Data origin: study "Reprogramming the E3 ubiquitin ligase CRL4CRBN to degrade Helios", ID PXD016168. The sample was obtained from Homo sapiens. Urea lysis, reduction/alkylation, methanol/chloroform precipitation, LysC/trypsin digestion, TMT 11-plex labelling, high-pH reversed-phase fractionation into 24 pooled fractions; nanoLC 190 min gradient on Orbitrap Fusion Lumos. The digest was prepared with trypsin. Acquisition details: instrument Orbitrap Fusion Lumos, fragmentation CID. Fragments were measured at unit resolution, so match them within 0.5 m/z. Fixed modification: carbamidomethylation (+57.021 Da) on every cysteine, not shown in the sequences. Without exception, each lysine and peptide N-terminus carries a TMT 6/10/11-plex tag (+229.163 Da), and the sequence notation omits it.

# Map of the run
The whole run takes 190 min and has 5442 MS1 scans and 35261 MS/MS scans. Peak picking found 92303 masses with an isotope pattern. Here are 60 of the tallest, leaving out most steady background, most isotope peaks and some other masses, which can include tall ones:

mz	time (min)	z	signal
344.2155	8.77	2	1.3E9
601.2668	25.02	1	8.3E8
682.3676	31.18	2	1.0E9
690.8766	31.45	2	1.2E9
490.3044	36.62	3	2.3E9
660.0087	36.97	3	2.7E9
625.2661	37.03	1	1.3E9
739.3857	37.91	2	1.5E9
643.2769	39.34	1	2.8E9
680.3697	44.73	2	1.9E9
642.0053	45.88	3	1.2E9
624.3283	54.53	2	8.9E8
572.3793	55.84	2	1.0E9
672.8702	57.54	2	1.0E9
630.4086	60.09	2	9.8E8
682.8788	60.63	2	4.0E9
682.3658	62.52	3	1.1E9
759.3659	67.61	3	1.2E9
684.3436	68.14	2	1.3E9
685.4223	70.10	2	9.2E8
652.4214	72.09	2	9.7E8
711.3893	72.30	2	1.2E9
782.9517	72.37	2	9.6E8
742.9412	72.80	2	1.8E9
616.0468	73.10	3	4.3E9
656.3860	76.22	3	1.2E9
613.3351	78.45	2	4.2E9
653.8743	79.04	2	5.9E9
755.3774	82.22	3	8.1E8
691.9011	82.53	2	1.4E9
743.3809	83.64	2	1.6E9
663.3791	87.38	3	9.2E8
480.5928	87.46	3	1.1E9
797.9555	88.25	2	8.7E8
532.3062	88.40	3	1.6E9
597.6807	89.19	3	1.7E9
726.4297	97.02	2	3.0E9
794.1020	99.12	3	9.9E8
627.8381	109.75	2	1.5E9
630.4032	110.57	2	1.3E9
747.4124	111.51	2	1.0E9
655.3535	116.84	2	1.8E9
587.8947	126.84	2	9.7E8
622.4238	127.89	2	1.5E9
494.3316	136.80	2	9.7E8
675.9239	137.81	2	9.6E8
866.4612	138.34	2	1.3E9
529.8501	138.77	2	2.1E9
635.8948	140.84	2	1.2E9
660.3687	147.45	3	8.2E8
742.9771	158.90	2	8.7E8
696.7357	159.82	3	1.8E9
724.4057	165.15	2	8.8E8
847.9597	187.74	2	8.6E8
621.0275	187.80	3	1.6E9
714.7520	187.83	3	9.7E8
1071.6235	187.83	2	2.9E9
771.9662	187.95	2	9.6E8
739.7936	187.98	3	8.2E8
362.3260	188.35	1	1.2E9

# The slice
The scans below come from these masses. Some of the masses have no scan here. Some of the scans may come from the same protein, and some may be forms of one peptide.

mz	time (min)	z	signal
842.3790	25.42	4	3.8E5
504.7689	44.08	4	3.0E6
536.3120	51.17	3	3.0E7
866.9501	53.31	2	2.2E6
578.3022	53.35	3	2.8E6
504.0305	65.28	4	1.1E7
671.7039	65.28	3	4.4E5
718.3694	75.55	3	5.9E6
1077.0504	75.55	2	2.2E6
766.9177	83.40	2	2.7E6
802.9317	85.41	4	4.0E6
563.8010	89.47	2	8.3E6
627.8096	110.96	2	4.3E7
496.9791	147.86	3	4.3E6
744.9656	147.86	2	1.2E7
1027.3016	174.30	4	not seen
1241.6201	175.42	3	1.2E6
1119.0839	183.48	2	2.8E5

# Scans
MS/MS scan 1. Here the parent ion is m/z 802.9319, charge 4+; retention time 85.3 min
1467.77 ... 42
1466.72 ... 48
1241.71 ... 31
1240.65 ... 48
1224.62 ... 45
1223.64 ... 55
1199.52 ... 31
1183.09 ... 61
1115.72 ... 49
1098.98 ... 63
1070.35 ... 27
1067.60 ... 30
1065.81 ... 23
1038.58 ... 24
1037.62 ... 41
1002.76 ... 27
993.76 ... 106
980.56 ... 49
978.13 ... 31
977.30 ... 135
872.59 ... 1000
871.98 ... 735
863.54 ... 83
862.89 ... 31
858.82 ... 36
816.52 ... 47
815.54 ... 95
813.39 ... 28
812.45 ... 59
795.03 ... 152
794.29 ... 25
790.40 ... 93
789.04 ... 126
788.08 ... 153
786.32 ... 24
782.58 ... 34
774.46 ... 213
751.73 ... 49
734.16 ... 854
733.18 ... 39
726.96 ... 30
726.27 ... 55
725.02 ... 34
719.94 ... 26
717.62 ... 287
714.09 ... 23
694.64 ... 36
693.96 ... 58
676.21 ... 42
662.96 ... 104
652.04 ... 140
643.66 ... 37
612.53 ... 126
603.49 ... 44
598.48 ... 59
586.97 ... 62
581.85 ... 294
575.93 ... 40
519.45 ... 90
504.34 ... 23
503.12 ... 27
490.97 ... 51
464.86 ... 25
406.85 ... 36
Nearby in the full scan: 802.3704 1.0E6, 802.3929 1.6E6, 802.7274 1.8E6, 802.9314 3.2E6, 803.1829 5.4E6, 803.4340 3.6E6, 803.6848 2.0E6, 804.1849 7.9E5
Candidate sequences: unassigned

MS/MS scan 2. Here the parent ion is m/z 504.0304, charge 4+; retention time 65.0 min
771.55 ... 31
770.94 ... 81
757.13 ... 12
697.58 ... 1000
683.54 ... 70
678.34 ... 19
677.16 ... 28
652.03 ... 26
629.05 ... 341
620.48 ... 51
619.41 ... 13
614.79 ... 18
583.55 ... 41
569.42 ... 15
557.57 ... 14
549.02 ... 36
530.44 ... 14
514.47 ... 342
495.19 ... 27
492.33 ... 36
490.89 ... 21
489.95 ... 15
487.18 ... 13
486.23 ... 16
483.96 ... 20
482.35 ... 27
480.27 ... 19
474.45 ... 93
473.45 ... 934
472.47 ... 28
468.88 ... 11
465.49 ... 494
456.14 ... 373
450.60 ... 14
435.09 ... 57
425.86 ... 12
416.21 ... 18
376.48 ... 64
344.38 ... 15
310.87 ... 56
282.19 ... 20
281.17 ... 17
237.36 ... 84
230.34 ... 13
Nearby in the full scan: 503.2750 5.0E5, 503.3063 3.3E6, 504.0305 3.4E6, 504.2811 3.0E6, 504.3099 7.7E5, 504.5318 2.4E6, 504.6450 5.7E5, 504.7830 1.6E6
Candidate sequences: {"LPEREEICHFPK": "secure, 99%"}
Source protein: Transcriptional regulator ATRX (ATRX, P46100)
Peak identities:
771.55 ... 31 ?
770.94 ... 81 b10++
757.13 ... 12 ?
697.58 ... 1000 b9++
683.54 ... 70 ?
678.34 ... 19 ?
677.16 ... 28 ?
652.03 ... 26 ?
629.05 ... 341 b8++
620.48 ... 51 y3+
619.41 ... 13 ?
614.79 ... 18 ?
583.55 ... 41 ?
569.42 ... 15 ?
557.57 ... 14 ?
549.02 ... 36 b7++
530.44 ... 14 ?
514.47 ... 342 b10+++
495.19 ... 27 ?
492.33 ... 36 b6++
490.89 ... 21 ?
489.95 ... 15 ?
487.18 ... 13 ?
486.23 ... 16 ?
483.96 ... 20 ?
482.35 ... 27 ?
480.27 ... 19 ?
474.45 ... 93 y2+ isotope
473.45 ... 934 y2+
472.47 ... 28 ?
468.88 ... 11 ?
465.49 ... 494 b9+++
456.14 ... 373 ?
450.60 ... 14 ?
435.09 ... 57 ?
425.86 ... 12 ?
416.21 ... 18 ?
376.48 ... 64 y1+
344.38 ... 15 ?
310.87 ... 56 y3++
282.19 ... 20 ?
281.17 ... 17 ?
237.36 ... 84 y2++
230.34 ... 13 ?

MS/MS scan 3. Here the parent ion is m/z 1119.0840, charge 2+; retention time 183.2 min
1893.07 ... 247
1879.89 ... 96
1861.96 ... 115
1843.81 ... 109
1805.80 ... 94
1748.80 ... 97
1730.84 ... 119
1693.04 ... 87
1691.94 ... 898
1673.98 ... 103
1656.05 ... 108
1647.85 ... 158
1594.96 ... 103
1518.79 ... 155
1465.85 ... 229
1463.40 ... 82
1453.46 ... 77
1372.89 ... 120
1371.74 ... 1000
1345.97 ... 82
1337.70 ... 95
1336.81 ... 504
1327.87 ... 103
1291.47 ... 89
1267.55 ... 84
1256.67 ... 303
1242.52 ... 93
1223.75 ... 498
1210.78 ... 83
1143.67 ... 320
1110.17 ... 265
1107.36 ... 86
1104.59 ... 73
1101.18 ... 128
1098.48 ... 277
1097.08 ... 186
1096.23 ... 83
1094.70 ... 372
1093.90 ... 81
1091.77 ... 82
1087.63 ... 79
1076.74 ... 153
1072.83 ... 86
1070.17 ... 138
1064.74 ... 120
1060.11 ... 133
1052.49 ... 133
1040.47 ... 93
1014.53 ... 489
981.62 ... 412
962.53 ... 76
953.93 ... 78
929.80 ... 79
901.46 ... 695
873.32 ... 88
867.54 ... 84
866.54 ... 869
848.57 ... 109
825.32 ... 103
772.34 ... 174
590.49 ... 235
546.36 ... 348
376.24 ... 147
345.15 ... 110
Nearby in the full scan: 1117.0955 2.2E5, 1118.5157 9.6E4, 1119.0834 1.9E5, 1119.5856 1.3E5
Candidate sequences: {"DSNPEEIEIDFETLK": "secure, 99%"}
Source protein: Bromodomain-containing protein 2 (BRD2, P25440)
Peak identities:
1893.07 ... 247 y14+
1879.89 ... 96 ?
1861.96 ... 115 b14+
1843.81 ... 109 ?
1805.80 ... 94 ?
1748.80 ... 97 b13+
1730.84 ... 119 b13-H2O+
1693.04 ... 87 y12+ isotope
1691.94 ... 898 y12+
1673.98 ... 103 y12-H2O+
1656.05 ... 108 ?
1647.85 ... 158 b12+
1594.96 ... 103 y11+
1518.79 ... 155 b11+
1465.85 ... 229 y10+
1463.40 ... 82 ?
1453.46 ... 77 ?
1372.89 ... 120 b10+ isotope
1371.74 ... 1000 b10+
1345.97 ... 82 ?
1337.70 ... 95 y9+ isotope
1336.81 ... 504 y9+
1327.87 ... 103 ?
1291.47 ... 89 ?
1267.55 ... 84 ?
1256.67 ... 303 b9+
1242.52 ... 93 ?
1223.75 ... 498 y8+
1210.78 ... 83 ?
1143.67 ... 320 b8+
1110.17 ... 265 parent-H2O++
1107.36 ... 86 ?
1104.59 ... 73 ?
1101.18 ... 128 ?
1098.48 ... 277 ?
1097.08 ... 186 ?
1096.23 ... 83 ?
1094.70 ... 372 y7+
1093.90 ... 81 ?
1091.77 ... 82 ?
1087.63 ... 79 ?
1076.74 ... 153 y7-H2O+
1072.83 ... 86 ?
1070.17 ... 138 ?
1064.74 ... 120 ?
1060.11 ... 133 ?
1052.49 ... 133 ?
1040.47 ... 93 ?
1014.53 ... 489 b7+
981.62 ... 412 y6+
962.53 ... 76 ?
953.93 ... 78 ?
929.80 ... 79 ?
901.46 ... 695 b6+
873.32 ... 88 ?
867.54 ... 84 y5+ isotope
866.54 ... 869 y5+
848.57 ... 109 y5-H2O+
825.32 ... 103 ?
772.34 ... 174 b5+
590.49 ... 235 y3+
546.36 ... 348 b3+
376.24 ... 147 y1+
345.15 ... 110 b1+

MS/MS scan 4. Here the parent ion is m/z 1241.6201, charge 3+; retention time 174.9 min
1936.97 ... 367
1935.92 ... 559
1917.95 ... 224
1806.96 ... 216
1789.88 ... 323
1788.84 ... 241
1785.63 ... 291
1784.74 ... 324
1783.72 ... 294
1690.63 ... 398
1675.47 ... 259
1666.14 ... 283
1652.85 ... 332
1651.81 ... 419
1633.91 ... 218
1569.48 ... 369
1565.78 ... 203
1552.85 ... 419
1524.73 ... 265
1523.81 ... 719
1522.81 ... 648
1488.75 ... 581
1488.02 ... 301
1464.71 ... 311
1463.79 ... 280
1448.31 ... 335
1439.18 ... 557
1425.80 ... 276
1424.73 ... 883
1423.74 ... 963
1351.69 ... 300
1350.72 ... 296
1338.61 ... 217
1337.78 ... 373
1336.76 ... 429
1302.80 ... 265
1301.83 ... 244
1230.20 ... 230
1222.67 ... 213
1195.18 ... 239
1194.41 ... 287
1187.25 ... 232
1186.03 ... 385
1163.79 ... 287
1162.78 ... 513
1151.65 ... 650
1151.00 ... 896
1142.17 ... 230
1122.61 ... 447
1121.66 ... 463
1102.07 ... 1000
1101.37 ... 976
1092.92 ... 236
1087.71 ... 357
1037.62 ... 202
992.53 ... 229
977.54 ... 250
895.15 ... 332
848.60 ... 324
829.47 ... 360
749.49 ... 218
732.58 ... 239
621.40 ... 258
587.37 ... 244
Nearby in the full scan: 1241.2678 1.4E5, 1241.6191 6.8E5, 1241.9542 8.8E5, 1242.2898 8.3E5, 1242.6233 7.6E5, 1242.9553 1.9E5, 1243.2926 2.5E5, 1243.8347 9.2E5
Candidate sequences: {"DIENQYETQITQIEHEVSSSGQEVQSSAK": "secure, 99%"}
Source protein: Keratin, type I cytoskeletal 9 (KRT9, P35527) (or a close relative), a common contaminant
Peak identities:
1936.97 ... 367 ?
1935.92 ... 559 ?
1917.95 ... 224 y16+
1806.96 ... 216 ?
1789.88 ... 323 y15+ isotope
1788.84 ... 241 y15+
1785.63 ... 291 ?
1784.74 ... 324 ?
1783.72 ... 294 ?
1690.63 ... 398 ?
1675.47 ... 259 ?
1666.14 ... 283 ?
1652.85 ... 332 y14+ isotope
1651.81 ... 419 y14+
1633.91 ... 218 ?
1569.48 ... 369 ?
1565.78 ... 203 ?
1552.85 ... 419 ?
1524.73 ... 265 ?
1523.81 ... 719 y13+ isotope
1522.81 ... 648 y13+
1488.75 ... 581 ?
1488.02 ... 301 b24++
1464.71 ... 311 b10+ isotope
1463.79 ... 280 b10+
1448.31 ... 335 ?
1439.18 ... 557 ?
1425.80 ... 276 ?
1424.73 ... 883 y12+ isotope
1423.74 ... 963 y12+
1351.69 ... 300 b9+ isotope
1350.72 ... 296 b9+
1338.61 ... 217 ?
1337.78 ... 373 y11+ isotope
1336.76 ... 429 y11+
1302.80 ... 265 ?
1301.83 ... 244 y22++
1230.20 ... 230 ?
1222.67 ... 213 b8+
1195.18 ... 239 ?
1194.41 ... 287 b18++
1187.25 ... 232 ?
1186.03 ... 385 ?
1163.79 ... 287 y9+ isotope
1162.78 ... 513 y9+
1151.65 ... 650 ?
1151.00 ... 896 b17++
1142.17 ... 230 ?
1122.61 ... 447 ?
1121.66 ... 463 b7+
1102.07 ... 1000 ?
1101.37 ... 976 b16++
1092.92 ... 236 ?
1087.71 ... 357 ?
1037.62 ... 202 ?
992.53 ... 229 b6+
977.54 ... 250 y7+
895.15 ... 332 y15++
848.60 ... 324 y6+
829.47 ... 360 b5+
749.49 ... 218 y5+
732.58 ... 239 b10++ or y5-NH3+
621.40 ... 258 y4+
587.37 ... 244 b3+

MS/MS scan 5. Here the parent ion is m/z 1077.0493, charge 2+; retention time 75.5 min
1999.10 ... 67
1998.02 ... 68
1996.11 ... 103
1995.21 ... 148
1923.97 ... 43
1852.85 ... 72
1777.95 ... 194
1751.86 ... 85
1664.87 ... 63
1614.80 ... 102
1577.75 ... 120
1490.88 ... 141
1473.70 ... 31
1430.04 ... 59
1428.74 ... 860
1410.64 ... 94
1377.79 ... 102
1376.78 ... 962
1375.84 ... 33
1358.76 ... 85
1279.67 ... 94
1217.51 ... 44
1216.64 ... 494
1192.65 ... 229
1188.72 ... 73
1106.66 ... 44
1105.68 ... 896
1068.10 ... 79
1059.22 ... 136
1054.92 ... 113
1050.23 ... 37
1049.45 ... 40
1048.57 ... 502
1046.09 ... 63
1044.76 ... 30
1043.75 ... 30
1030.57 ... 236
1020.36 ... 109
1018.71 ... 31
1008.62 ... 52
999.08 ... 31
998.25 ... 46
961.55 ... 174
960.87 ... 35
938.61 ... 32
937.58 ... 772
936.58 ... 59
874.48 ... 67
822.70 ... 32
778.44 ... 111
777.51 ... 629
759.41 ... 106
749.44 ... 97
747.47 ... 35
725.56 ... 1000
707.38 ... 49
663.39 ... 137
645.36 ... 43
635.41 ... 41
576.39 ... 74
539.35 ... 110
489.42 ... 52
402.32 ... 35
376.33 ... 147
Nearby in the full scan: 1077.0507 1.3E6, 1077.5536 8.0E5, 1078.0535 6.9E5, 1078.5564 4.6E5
Candidate sequences: {"ATSSSNPSSPAPDWYK": "secure, 99%"}
Source protein: Transcriptional regulator ATRX (ATRX, P46100)
Peak identities:
1999.10 ... 67 ?
1998.02 ... 68 ?
1996.11 ... 103 ?
1995.21 ... 148 ?
1923.97 ... 43 ?
1852.85 ... 72 y15+
1777.95 ... 194 b15+
1751.86 ... 85 y14+
1664.87 ... 63 y13+
1614.80 ... 102 b14+
1577.75 ... 120 y12+
1490.88 ... 141 y11+
1473.70 ... 31 y11-NH3+
1430.04 ... 59 ?
1428.74 ... 860 b13+
1410.64 ... 94 b13-H2O+
1377.79 ... 102 y10+ isotope
1376.78 ... 962 y10+
1375.84 ... 33 ?
1358.76 ... 85 y10-H2O+
1279.67 ... 94 y9+
1217.51 ... 44 b11+ isotope
1216.64 ... 494 b11+
1192.65 ... 229 y8+
1188.72 ... 73 a11+
1106.66 ... 44 y7+ isotope
1105.68 ... 896 y7+
1068.10 ... 79 parent-H2O++
1059.22 ... 136 ?
1054.92 ... 113 ?
1050.23 ... 37 ?
1049.45 ... 40 b9+ isotope
1048.57 ... 502 b9+
1046.09 ... 63 ?
1044.76 ... 30 ?
1043.75 ... 30 ?
1030.57 ... 236 b9-H2O+
1020.36 ... 109 ?
1018.71 ... 31 ?
1008.62 ... 52 y6+
999.08 ... 31 ?
998.25 ... 46 ?
961.55 ... 174 b8+
960.87 ... 35 ?
938.61 ... 32 y5+ isotope
937.58 ... 772 y5+
936.58 ... 59 ?
874.48 ... 67 b7+
822.70 ... 32 ?
778.44 ... 111 b6+ isotope
777.51 ... 629 b6+
759.41 ... 106 b6-H2O+
749.44 ... 97 a6+
747.47 ... 35 ?
725.56 ... 1000 y3+
707.38 ... 49 y3-H2O+
663.39 ... 137 b5+
645.36 ... 43 b5-H2O+
635.41 ... 41 a5+
576.39 ... 74 b4+
539.35 ... 110 y2+
489.42 ... 52 b3+
402.32 ... 35 b2+
376.33 ... 147 y1+

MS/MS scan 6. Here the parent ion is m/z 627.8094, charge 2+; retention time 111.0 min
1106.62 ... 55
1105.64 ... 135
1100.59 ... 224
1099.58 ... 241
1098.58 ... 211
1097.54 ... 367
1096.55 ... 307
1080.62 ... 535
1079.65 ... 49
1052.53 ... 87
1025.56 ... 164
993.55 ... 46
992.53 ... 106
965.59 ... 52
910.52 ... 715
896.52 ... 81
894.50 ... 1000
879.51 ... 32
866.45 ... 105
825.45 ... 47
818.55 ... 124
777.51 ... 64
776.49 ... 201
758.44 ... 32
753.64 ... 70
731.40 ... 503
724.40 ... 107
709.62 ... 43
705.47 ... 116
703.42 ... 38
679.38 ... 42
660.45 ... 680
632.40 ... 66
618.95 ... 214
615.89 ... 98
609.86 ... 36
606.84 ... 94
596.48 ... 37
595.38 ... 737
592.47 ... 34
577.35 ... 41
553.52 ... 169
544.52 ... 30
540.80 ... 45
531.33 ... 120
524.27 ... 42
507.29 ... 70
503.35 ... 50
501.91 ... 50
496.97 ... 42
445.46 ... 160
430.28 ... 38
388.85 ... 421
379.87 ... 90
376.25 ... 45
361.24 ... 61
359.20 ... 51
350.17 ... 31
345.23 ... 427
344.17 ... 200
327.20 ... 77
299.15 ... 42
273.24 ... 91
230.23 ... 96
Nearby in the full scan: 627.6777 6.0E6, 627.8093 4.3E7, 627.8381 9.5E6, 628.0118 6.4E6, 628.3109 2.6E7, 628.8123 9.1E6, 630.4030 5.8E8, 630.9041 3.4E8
Candidate sequences: {"DWEAYWR": "secure, 99%"}
Source protein: DnaJ homolog subfamily C member 9 (DNAJC9, Q8WXX5)
Peak identities:
1106.62 ... 55 ?
1105.64 ... 135 ?
1100.59 ... 224 ?
1099.58 ... 241 ?
1098.58 ... 211 ?
1097.54 ... 367 ?
1096.55 ... 307 ?
1080.62 ... 535 b6+
1079.65 ... 49 ?
1052.53 ... 87 ?
1025.56 ... 164 ?
993.55 ... 46 ?
992.53 ... 106 ?
965.59 ... 52 ?
910.52 ... 715 y6+
896.52 ... 81 ?
894.50 ... 1000 b5+
879.51 ... 32 ?
866.45 ... 105 a5+
825.45 ... 47 ?
818.55 ... 124 ?
777.51 ... 64 ?
776.49 ... 201 ?
758.44 ... 32 ?
753.64 ... 70 ?
731.40 ... 503 b4+
724.40 ... 107 y5+
709.62 ... 43 ?
705.47 ... 116 ?
703.42 ... 38 a4+
679.38 ... 42 ?
660.45 ... 680 b3+
632.40 ... 66 a3+
618.95 ... 214 parent-H2O++
615.89 ... 98 ?
609.86 ... 36 ?
606.84 ... 94 ?
596.48 ... 37 y4+ isotope
595.38 ... 737 y4+
592.47 ... 34 ?
577.35 ... 41 y4-H2O+
553.52 ... 169 ?
544.52 ... 30 ?
540.80 ... 45 ?
531.33 ... 120 b2+
524.27 ... 42 y3+
507.29 ... 70 y3-NH3+
503.35 ... 50 a2+
501.91 ... 50 ?
496.97 ... 42 ?
445.46 ... 160 ?
430.28 ... 38 ?
388.85 ... 421 ?
379.87 ... 90 ?
376.25 ... 45 ?
361.24 ... 61 y2+
359.20 ... 51 ?
350.17 ... 31 ?
345.23 ... 427 b1+
344.17 ... 200 y2-NH3+
327.20 ... 77 ?
299.15 ... 42 ?
273.24 ... 91 ?
230.23 ... 96 ?

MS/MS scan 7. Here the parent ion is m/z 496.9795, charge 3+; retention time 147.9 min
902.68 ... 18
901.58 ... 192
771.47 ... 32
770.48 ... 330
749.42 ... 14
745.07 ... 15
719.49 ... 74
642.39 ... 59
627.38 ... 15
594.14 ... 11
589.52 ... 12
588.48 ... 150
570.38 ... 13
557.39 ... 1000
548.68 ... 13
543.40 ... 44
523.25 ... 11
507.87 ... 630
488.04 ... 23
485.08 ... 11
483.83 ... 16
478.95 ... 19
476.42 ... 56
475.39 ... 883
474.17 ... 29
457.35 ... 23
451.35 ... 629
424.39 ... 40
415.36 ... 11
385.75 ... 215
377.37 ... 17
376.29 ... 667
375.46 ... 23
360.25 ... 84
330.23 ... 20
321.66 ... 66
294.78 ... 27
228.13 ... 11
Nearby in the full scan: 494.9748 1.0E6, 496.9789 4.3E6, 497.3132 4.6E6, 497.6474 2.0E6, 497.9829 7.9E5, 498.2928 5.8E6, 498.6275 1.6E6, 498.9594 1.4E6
Candidate sequences: {"EIAVQMLVK": "secure, 99%"}
Source protein: Anaphase-promoting complex subunit 1 (ANAPC1, Q9H1A4)
Peak identities:
902.68 ... 18 b6+ isotope
901.58 ... 192 b6+
771.47 ... 32 b5+ isotope
770.48 ... 330 b5+
749.42 ... 14 ?
745.07 ... 15 ?
719.49 ... 74 y4+
642.39 ... 59 b4+
627.38 ... 15 ?
594.14 ... 11 ?
589.52 ... 12 y3+ isotope
588.48 ... 150 y3+
570.38 ... 13 ?
557.39 ... 1000 b8++
548.68 ... 13 ?
543.40 ... 44 b3+
523.25 ... 11 ?
507.87 ... 630 b7++
488.04 ... 23 ?
485.08 ... 11 ?
483.83 ... 16 ?
478.95 ... 19 ?
476.42 ... 56 y2+ isotope
475.39 ... 883 y2+
474.17 ... 29 y6++
457.35 ... 23 y2-H2O+
451.35 ... 629 b6++
424.39 ... 40 y5++
415.36 ... 11 ?
385.75 ... 215 b5++
377.37 ... 17 y1+ isotope
376.29 ... 667 y1+
375.46 ... 23 ?
360.25 ... 84 y4++
330.23 ... 20 ?
321.66 ... 66 b4++
294.78 ... 27 y3++
228.13 ... 11 ?

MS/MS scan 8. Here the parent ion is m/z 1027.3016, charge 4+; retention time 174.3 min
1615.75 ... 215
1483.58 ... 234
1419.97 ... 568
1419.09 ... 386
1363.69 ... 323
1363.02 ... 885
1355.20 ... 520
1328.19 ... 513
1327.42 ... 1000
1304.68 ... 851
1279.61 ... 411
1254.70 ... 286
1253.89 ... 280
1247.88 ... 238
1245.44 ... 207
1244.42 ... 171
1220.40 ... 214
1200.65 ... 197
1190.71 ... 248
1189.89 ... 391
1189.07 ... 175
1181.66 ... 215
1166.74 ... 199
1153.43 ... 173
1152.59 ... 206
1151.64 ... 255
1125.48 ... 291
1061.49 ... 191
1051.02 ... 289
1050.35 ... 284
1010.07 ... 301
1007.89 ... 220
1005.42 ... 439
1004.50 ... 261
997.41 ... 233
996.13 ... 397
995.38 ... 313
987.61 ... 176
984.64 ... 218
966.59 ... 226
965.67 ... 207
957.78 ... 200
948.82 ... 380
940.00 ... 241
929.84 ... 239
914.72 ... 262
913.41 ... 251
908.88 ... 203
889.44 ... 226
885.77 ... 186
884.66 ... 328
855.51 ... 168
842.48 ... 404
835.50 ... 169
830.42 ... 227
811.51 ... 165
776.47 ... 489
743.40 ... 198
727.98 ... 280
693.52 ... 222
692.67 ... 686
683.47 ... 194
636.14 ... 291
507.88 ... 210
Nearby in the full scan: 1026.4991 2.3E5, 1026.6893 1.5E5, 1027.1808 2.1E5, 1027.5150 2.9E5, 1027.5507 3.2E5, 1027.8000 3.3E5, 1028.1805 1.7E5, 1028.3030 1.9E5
Candidate sequences: {"EQQQVATQQLAFQQQLLQM(ox)QQLQQQHLLSLQR": "probable, 90%"}
Source protein: Forkhead box protein P1 (FOXP1, Q9H334)
Peak identities:
1615.75 ... 215 ?
1483.58 ... 234 ?
1419.97 ... 568 b22-H2O++
1419.09 ... 386 y23++
1363.69 ... 323 y11+
1363.02 ... 885 ?
1355.20 ... 520 ?
1328.19 ... 513 ?
1327.42 ... 1000 ?
1304.68 ... 851 ?
1279.61 ... 411 ?
1254.70 ... 286 ?
1253.89 ... 280 ?
1247.88 ... 238 ?
1245.44 ... 207 ?
1244.42 ... 171 ?
1220.40 ... 214 ?
1200.65 ... 197 ?
1190.71 ... 248 ?
1189.89 ... 391 ?
1189.07 ... 175 y19++
1181.66 ... 215 ?
1166.74 ... 199 ?
1153.43 ... 173 ?
1152.59 ... 206 ?
1151.64 ... 255 ?
1125.48 ... 291 y18++ or b8-NH3+
1061.49 ... 191 y17++
1051.02 ... 289 ?
1050.35 ... 284 b16++
1010.07 ... 301 ?
1007.89 ... 220 ?
1005.42 ... 439 ?
1004.50 ... 261 y16++
997.41 ... 233 ?
996.13 ... 397 ?
995.38 ... 313 ?
987.61 ... 176 ?
984.64 ... 218 ?
966.59 ... 226 ?
965.67 ... 207 ?
957.78 ... 200 ?
948.82 ... 380 ?
940.00 ... 241 ?
929.84 ... 239 ?
914.72 ... 262 ?
913.41 ... 251 b6+
908.88 ... 203 y22+++
889.44 ... 226 ?
885.77 ... 186 ?
884.66 ... 328 ?
855.51 ... 168 ?
842.48 ... 404 b5+
835.50 ... 169 ?
830.42 ... 227 ?
811.51 ... 165 ?
776.47 ... 489 ?
743.40 ... 198 b4+
727.98 ... 280 ?
693.52 ... 222 ?
692.67 ... 686 ?
683.47 ... 194 ?
636.14 ... 291 ?
507.88 ... 210 ?

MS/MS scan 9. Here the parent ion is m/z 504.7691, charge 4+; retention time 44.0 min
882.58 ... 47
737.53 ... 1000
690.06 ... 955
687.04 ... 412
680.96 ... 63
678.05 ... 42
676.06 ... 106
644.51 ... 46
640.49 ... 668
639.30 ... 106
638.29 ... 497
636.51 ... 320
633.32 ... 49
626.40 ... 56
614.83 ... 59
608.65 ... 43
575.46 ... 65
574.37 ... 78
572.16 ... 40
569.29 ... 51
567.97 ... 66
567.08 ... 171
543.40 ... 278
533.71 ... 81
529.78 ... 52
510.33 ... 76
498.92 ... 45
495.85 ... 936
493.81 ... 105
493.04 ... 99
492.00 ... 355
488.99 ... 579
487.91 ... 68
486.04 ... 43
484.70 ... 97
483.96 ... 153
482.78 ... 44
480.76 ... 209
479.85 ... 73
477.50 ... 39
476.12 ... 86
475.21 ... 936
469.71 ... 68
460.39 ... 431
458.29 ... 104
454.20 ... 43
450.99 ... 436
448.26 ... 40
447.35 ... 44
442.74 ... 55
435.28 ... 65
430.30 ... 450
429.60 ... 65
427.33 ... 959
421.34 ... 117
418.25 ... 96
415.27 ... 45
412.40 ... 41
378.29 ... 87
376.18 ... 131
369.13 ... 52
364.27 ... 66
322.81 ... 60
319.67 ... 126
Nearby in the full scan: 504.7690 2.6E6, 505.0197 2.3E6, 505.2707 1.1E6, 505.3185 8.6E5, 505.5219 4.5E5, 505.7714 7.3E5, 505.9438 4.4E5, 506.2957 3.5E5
Candidate sequences: {"SLITTHHLM(ox)VYGNER": "secure, 99%"}
Source protein: Phosphatidylinositol-binding clathrin assembly protein (PICALM, Q13492)
Peak identities:
882.58 ... 47 b6+
737.53 ... 1000 y12++
690.06 ... 955 b10++
687.04 ... 412 y11++
680.96 ... 63 ?
678.05 ... 42 ?
676.06 ... 106 ?
644.51 ... 46 b4+
640.49 ... 668 b9++
639.30 ... 106 y5+ isotope
638.29 ... 497 y5+
636.51 ... 320 y10++
633.32 ... 49 ?
626.40 ... 56 b4-H2O+
614.83 ... 59 ?
608.65 ... 43 ?
575.46 ... 65 ?
574.37 ... 78 ?
572.16 ... 40 ?
569.29 ... 51 ?
567.97 ... 66 ?
567.08 ... 171 b8++
543.40 ... 278 b3+
533.71 ... 81 b12+++
529.78 ... 52 ?
510.33 ... 76 b7++
498.92 ... 45 ?
495.85 ... 936 ?
493.81 ... 105 ?
493.04 ... 99 ?
492.00 ... 355 y12+++
488.99 ... 579 ?
487.91 ... 68 ?
486.04 ... 43 ?
484.70 ... 97 ?
483.96 ... 153 ?
482.78 ... 44 ?
480.76 ... 209 ?
479.85 ... 73 ?
477.50 ... 39 ?
476.12 ... 86 y4+ isotope
475.21 ... 936 y4+
469.71 ... 68 ?
460.39 ... 431 b10+++
458.29 ... 104 y11+++ or y4-NH3+
454.20 ... 43 ?
450.99 ... 436 ?
448.26 ... 40 ?
447.35 ... 44 ?
442.74 ... 55 y7++
435.28 ... 65 ?
430.30 ... 450 b2+
429.60 ... 65 ?
427.33 ... 959 b9+++
421.34 ... 117 ?
418.25 ... 96 y3+
415.27 ... 45 ?
412.40 ... 41 ?
378.29 ... 87 b8+++
376.18 ... 131 ?
369.13 ... 52 ?
364.27 ... 66 ?
322.81 ... 60 ?
319.67 ... 126 y5++

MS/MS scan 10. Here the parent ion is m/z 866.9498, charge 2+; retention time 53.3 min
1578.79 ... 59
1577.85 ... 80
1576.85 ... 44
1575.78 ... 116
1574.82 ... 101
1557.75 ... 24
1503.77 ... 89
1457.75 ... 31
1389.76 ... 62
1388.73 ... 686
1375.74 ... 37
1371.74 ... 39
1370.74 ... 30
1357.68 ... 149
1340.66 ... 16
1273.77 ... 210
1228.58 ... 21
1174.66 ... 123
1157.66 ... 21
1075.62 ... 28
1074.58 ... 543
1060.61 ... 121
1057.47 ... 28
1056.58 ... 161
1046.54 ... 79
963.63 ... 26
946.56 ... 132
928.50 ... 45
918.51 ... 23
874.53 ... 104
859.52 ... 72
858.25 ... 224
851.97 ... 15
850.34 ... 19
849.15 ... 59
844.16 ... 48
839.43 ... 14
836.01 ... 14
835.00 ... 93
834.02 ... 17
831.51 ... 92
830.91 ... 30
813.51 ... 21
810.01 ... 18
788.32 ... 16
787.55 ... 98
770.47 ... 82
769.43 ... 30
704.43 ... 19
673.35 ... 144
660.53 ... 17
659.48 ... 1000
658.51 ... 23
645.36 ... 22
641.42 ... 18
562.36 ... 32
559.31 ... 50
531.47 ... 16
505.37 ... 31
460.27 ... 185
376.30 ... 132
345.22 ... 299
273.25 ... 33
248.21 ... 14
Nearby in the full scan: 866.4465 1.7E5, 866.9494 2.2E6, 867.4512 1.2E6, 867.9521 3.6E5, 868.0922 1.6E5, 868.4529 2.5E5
Candidate sequences: {"N(deam)DVNWSQPGEK": "secure, 99%"}
Source protein: Phosphatidylinositol-binding clathrin assembly protein (PICALM, Q13492)
Peak identities:
1578.79 ... 59 ?
1577.85 ... 80 ?
1576.85 ... 44 ?
1575.78 ... 116 ?
1574.82 ... 101 ?
1557.75 ... 24 ?
1503.77 ... 89 ?
1457.75 ... 31 ?
1389.76 ... 62 y10+ isotope
1388.73 ... 686 y10+
1375.74 ... 37 ?
1371.74 ... 39 y10-NH3+
1370.74 ... 30 y10-H2O+
1357.68 ... 149 b10+
1340.66 ... 16 b10-NH3+
1273.77 ... 210 y9+
1228.58 ... 21 b9+
1174.66 ... 123 y8+
1157.66 ... 21 y8-NH3+
1075.62 ... 28 b7+ isotope
1074.58 ... 543 b7+
1060.61 ... 121 y7+
1057.47 ... 28 ?
1056.58 ... 161 b7-H2O+
1046.54 ... 79 a7+
963.63 ... 26 ?
946.56 ... 132 b6+
928.50 ... 45 b6-H2O+
918.51 ... 23 a6+
874.53 ... 104 y6+
859.52 ... 72 b5+
858.25 ... 224 parent-H2O++
851.97 ... 15 ?
850.34 ... 19 ?
849.15 ... 59 ?
844.16 ... 48 ?
839.43 ... 14 ?
836.01 ... 14 ?
835.00 ... 93 ?
834.02 ... 17 ?
831.51 ... 92 a5+
830.91 ... 30 ?
813.51 ... 21 ?
810.01 ... 18 ?
788.32 ... 16 ?
787.55 ... 98 y5+
770.47 ... 82 y5-NH3+
769.43 ... 30 y5-H2O+
704.43 ... 19 ?
673.35 ... 144 b4+
660.53 ... 17 y4+ isotope
659.48 ... 1000 y4+
658.51 ... 23 ?
645.36 ... 22 a4+
641.42 ... 18 y4-H2O+
562.36 ... 32 y3+
559.31 ... 50 b3+
531.47 ... 16 ?
505.37 ... 31 y2+
460.27 ... 185 b2+
376.30 ... 132 y1+
345.22 ... 299 b1+
273.25 ... 33 ?
248.21 ... 14 ?

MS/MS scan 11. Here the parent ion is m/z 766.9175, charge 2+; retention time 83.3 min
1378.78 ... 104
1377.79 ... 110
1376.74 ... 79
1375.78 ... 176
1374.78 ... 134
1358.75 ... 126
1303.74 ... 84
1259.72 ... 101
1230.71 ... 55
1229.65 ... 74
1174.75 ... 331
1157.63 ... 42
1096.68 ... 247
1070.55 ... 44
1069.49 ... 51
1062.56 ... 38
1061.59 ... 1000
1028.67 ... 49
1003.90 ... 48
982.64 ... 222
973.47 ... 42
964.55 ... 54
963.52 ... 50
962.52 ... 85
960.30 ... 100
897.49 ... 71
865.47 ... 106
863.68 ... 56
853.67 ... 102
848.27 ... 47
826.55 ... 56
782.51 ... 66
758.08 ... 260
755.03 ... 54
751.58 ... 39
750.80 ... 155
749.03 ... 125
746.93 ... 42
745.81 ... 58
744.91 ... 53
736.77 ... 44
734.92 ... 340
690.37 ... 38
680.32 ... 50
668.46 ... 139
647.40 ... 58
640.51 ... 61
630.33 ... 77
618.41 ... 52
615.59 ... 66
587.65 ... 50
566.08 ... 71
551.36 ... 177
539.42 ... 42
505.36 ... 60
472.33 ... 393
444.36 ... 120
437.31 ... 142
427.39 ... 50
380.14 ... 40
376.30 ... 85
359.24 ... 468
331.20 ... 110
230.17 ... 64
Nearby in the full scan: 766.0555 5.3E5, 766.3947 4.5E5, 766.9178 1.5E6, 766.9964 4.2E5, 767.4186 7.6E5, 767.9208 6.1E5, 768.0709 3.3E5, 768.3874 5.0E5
Candidate sequences: {"ELPVNAQ(deam)NYVR": "probable, 90%", "ELPVNAQN(deam)YVR": "outside chance, 10%"}
Source protein: Adenylosuccinate synthetase isozyme 2 (ADSS2, P30520)
Peak identities (best match):
1378.78 ... 104 ?
1377.79 ... 110 ?
1376.74 ... 79 ?
1375.78 ... 176 ?
1374.78 ... 134 ?
1358.75 ... 126 b10+
1303.74 ... 84 ?
1259.72 ... 101 b9+
1230.71 ... 55 ?
1229.65 ... 74 ?
1174.75 ... 331 y10+
1157.63 ... 42 y10-NH3+
1096.68 ... 247 b8+
1070.55 ... 44 ?
1069.49 ... 51 ?
1062.56 ... 38 y9+ isotope
1061.59 ... 1000 y9+
1028.67 ... 49 ?
1003.90 ... 48 ?
982.64 ... 222 b7+
973.47 ... 42 ?
964.55 ... 54 ?
963.52 ... 50 ?
962.52 ... 85 ?
960.30 ... 100 ?
897.49 ... 71 ?
865.47 ... 106 y7+
863.68 ... 56 ?
853.67 ... 102 b6+
848.27 ... 47 ?
826.55 ... 56 ?
782.51 ... 66 b5+
758.08 ... 260 parent-H2O++
755.03 ... 54 ?
751.58 ... 39 ?
750.80 ... 155 ?
749.03 ... 125 ?
746.93 ... 42 ?
745.81 ... 58 ?
744.91 ... 53 ?
736.77 ... 44 ?
734.92 ... 340 ?
690.37 ... 38 ?
680.32 ... 50 y5+
668.46 ... 139 b4+
647.40 ... 58 ?
640.51 ... 61 a4+
630.33 ... 77 ?
618.41 ... 52 ?
615.59 ... 66 ?
587.65 ... 50 ?
566.08 ... 71 ?
551.36 ... 177 y4+ or b3-H2O+
539.42 ... 42 ?
505.36 ... 60 ?
472.33 ... 393 b2+
444.36 ... 120 a2+
437.31 ... 142 y3+
427.39 ... 50 ?
380.14 ... 40 ?
376.30 ... 85 y6++
359.24 ... 468 b1+
331.20 ... 110 a1+
230.17 ... 64 ?

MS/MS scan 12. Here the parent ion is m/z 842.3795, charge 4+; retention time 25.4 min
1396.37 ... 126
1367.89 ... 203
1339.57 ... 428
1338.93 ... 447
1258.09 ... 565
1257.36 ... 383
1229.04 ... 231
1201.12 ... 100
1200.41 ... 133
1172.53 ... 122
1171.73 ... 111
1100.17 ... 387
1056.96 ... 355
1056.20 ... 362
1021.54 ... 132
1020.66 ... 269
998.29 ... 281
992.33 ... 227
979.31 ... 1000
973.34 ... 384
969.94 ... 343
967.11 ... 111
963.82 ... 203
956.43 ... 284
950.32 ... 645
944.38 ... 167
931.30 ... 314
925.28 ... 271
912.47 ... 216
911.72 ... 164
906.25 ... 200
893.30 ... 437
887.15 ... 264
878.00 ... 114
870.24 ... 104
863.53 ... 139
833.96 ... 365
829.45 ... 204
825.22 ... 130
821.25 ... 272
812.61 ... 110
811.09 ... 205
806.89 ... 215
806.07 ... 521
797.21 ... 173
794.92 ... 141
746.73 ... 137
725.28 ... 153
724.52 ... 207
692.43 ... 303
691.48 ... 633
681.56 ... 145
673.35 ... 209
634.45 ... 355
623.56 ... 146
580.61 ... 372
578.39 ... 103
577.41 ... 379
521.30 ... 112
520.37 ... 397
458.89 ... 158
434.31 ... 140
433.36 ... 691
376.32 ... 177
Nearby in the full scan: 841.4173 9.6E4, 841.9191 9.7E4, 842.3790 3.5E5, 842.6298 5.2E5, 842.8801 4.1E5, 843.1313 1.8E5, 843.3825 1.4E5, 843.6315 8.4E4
Candidate sequences: {"SHGGGSGFGGESGGSYGGGEEASGSGGGYGGGSGK": "secure, 99%"}
Source protein: Keratin, type I cytoskeletal 9 (KRT9, P35527) (or a close relative), a common contaminant
Peak identities:
1396.37 ... 126 ?
1367.89 ... 203 ?
1339.57 ... 428 ?
1338.93 ... 447 b29++
1258.09 ... 565 ?
1257.36 ... 383 b28++
1229.04 ... 231 ?
1201.12 ... 100 ?
1200.41 ... 133 b26++
1172.53 ... 122 ?
1171.73 ... 111 b25++
1100.17 ... 387 ?
1056.96 ... 355 ?
1056.20 ... 362 b22++
1021.54 ... 132 ?
1020.66 ... 269 b21++
998.29 ... 281 ?
992.33 ... 227 ?
979.31 ... 1000 ?
973.34 ... 384 ?
969.94 ... 343 ?
967.11 ... 111 ?
963.82 ... 203 ?
956.43 ... 284 ?
950.32 ... 645 ?
944.38 ... 167 ?
931.30 ... 314 ?
925.28 ... 271 ?
912.47 ... 216 ?
911.72 ... 164 ?
906.25 ... 200 ?
893.30 ... 437 ?
887.15 ... 264 ?
878.00 ... 114 ?
870.24 ... 104 ?
863.53 ... 139 ?
833.96 ... 365 ?
829.45 ... 204 ?
825.22 ... 130 ?
821.25 ... 272 ?
812.61 ... 110 ?
811.09 ... 205 ?
806.89 ... 215 ?
806.07 ... 521 b16++
797.21 ... 173 ?
794.92 ... 141 ?
746.73 ... 137 ?
725.28 ... 153 ?
724.52 ... 207 b15++
692.43 ... 303 y6+ isotope
691.48 ... 633 y6+
681.56 ... 145 ?
673.35 ... 209 ?
634.45 ... 355 y5+
623.56 ... 146 ?
580.61 ... 372 b11++
578.39 ... 103 y4+ isotope
577.41 ... 379 y4+
521.30 ... 112 y3+ isotope
520.37 ... 397 y3+
458.89 ... 158 b8++
434.31 ... 140 y2+ isotope
433.36 ... 691 y2+
376.32 ... 177 y1+

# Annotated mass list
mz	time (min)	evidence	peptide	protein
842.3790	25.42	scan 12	SHGGGSGFGGESGGSYGGGEEASGSGGGYGGGSGK	KRT9 (or a close relative), a contaminant
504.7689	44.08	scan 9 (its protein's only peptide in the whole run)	SLITTHHLM(ox)VYGNER	PICALM (rests on one peptide)
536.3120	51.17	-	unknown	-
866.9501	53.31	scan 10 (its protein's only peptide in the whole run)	N(deam)DVNWSQPGEK	PICALM (rests on one peptide)
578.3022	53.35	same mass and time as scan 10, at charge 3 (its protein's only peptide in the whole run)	N(deam)DVNWSQPGEK	PICALM (rests on one peptide)
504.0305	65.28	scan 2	LPEREEICHFPK	ATRX
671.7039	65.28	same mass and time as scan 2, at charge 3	LPEREEICHFPK	ATRX
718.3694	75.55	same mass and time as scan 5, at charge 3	ATSSSNPSSPAPDWYK	ATRX
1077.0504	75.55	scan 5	ATSSSNPSSPAPDWYK	ATRX
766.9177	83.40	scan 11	ELPVNAQ(deam)NYVR (site uncertain)	ADSS2
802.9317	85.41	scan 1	unknown	-
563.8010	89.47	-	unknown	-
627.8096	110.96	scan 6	DWEAYWR	DNAJC9
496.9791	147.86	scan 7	EIAVQMLVK	ANAPC1
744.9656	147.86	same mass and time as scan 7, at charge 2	EIAVQMLVK	ANAPC1
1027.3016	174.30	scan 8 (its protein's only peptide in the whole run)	EQQQVATQQLAFQQQLLQM(ox)QQLQQQHLLSLQR	FOXP1 (rests on one peptide)
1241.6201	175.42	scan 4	DIENQYETQITQIEHEVSSSGQEVQSSAK	KRT9 (or a close relative), a contaminant
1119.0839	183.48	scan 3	DSNPEEIEIDFETLK	BRD2

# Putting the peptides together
- Scans 2 and 5: 2 peptides of Transcriptional regulator ATRX (ATRX, P46100). These scans cover residues 1019-1030 and 1988-2003 of its 2492 residues.
- Scans 4 and 12: 2 peptides of Keratin, type I cytoskeletal 9 (KRT9, P35527), a common contaminant. These scans cover residues 340-368 and 585-619 of its 623 residues.
- Scans 9 and 10: 2 peptides of Phosphatidylinositol-binding clathrin assembly protein (PICALM, Q13492). These scans cover residues 78-92 and 560-570 of its 652 residues.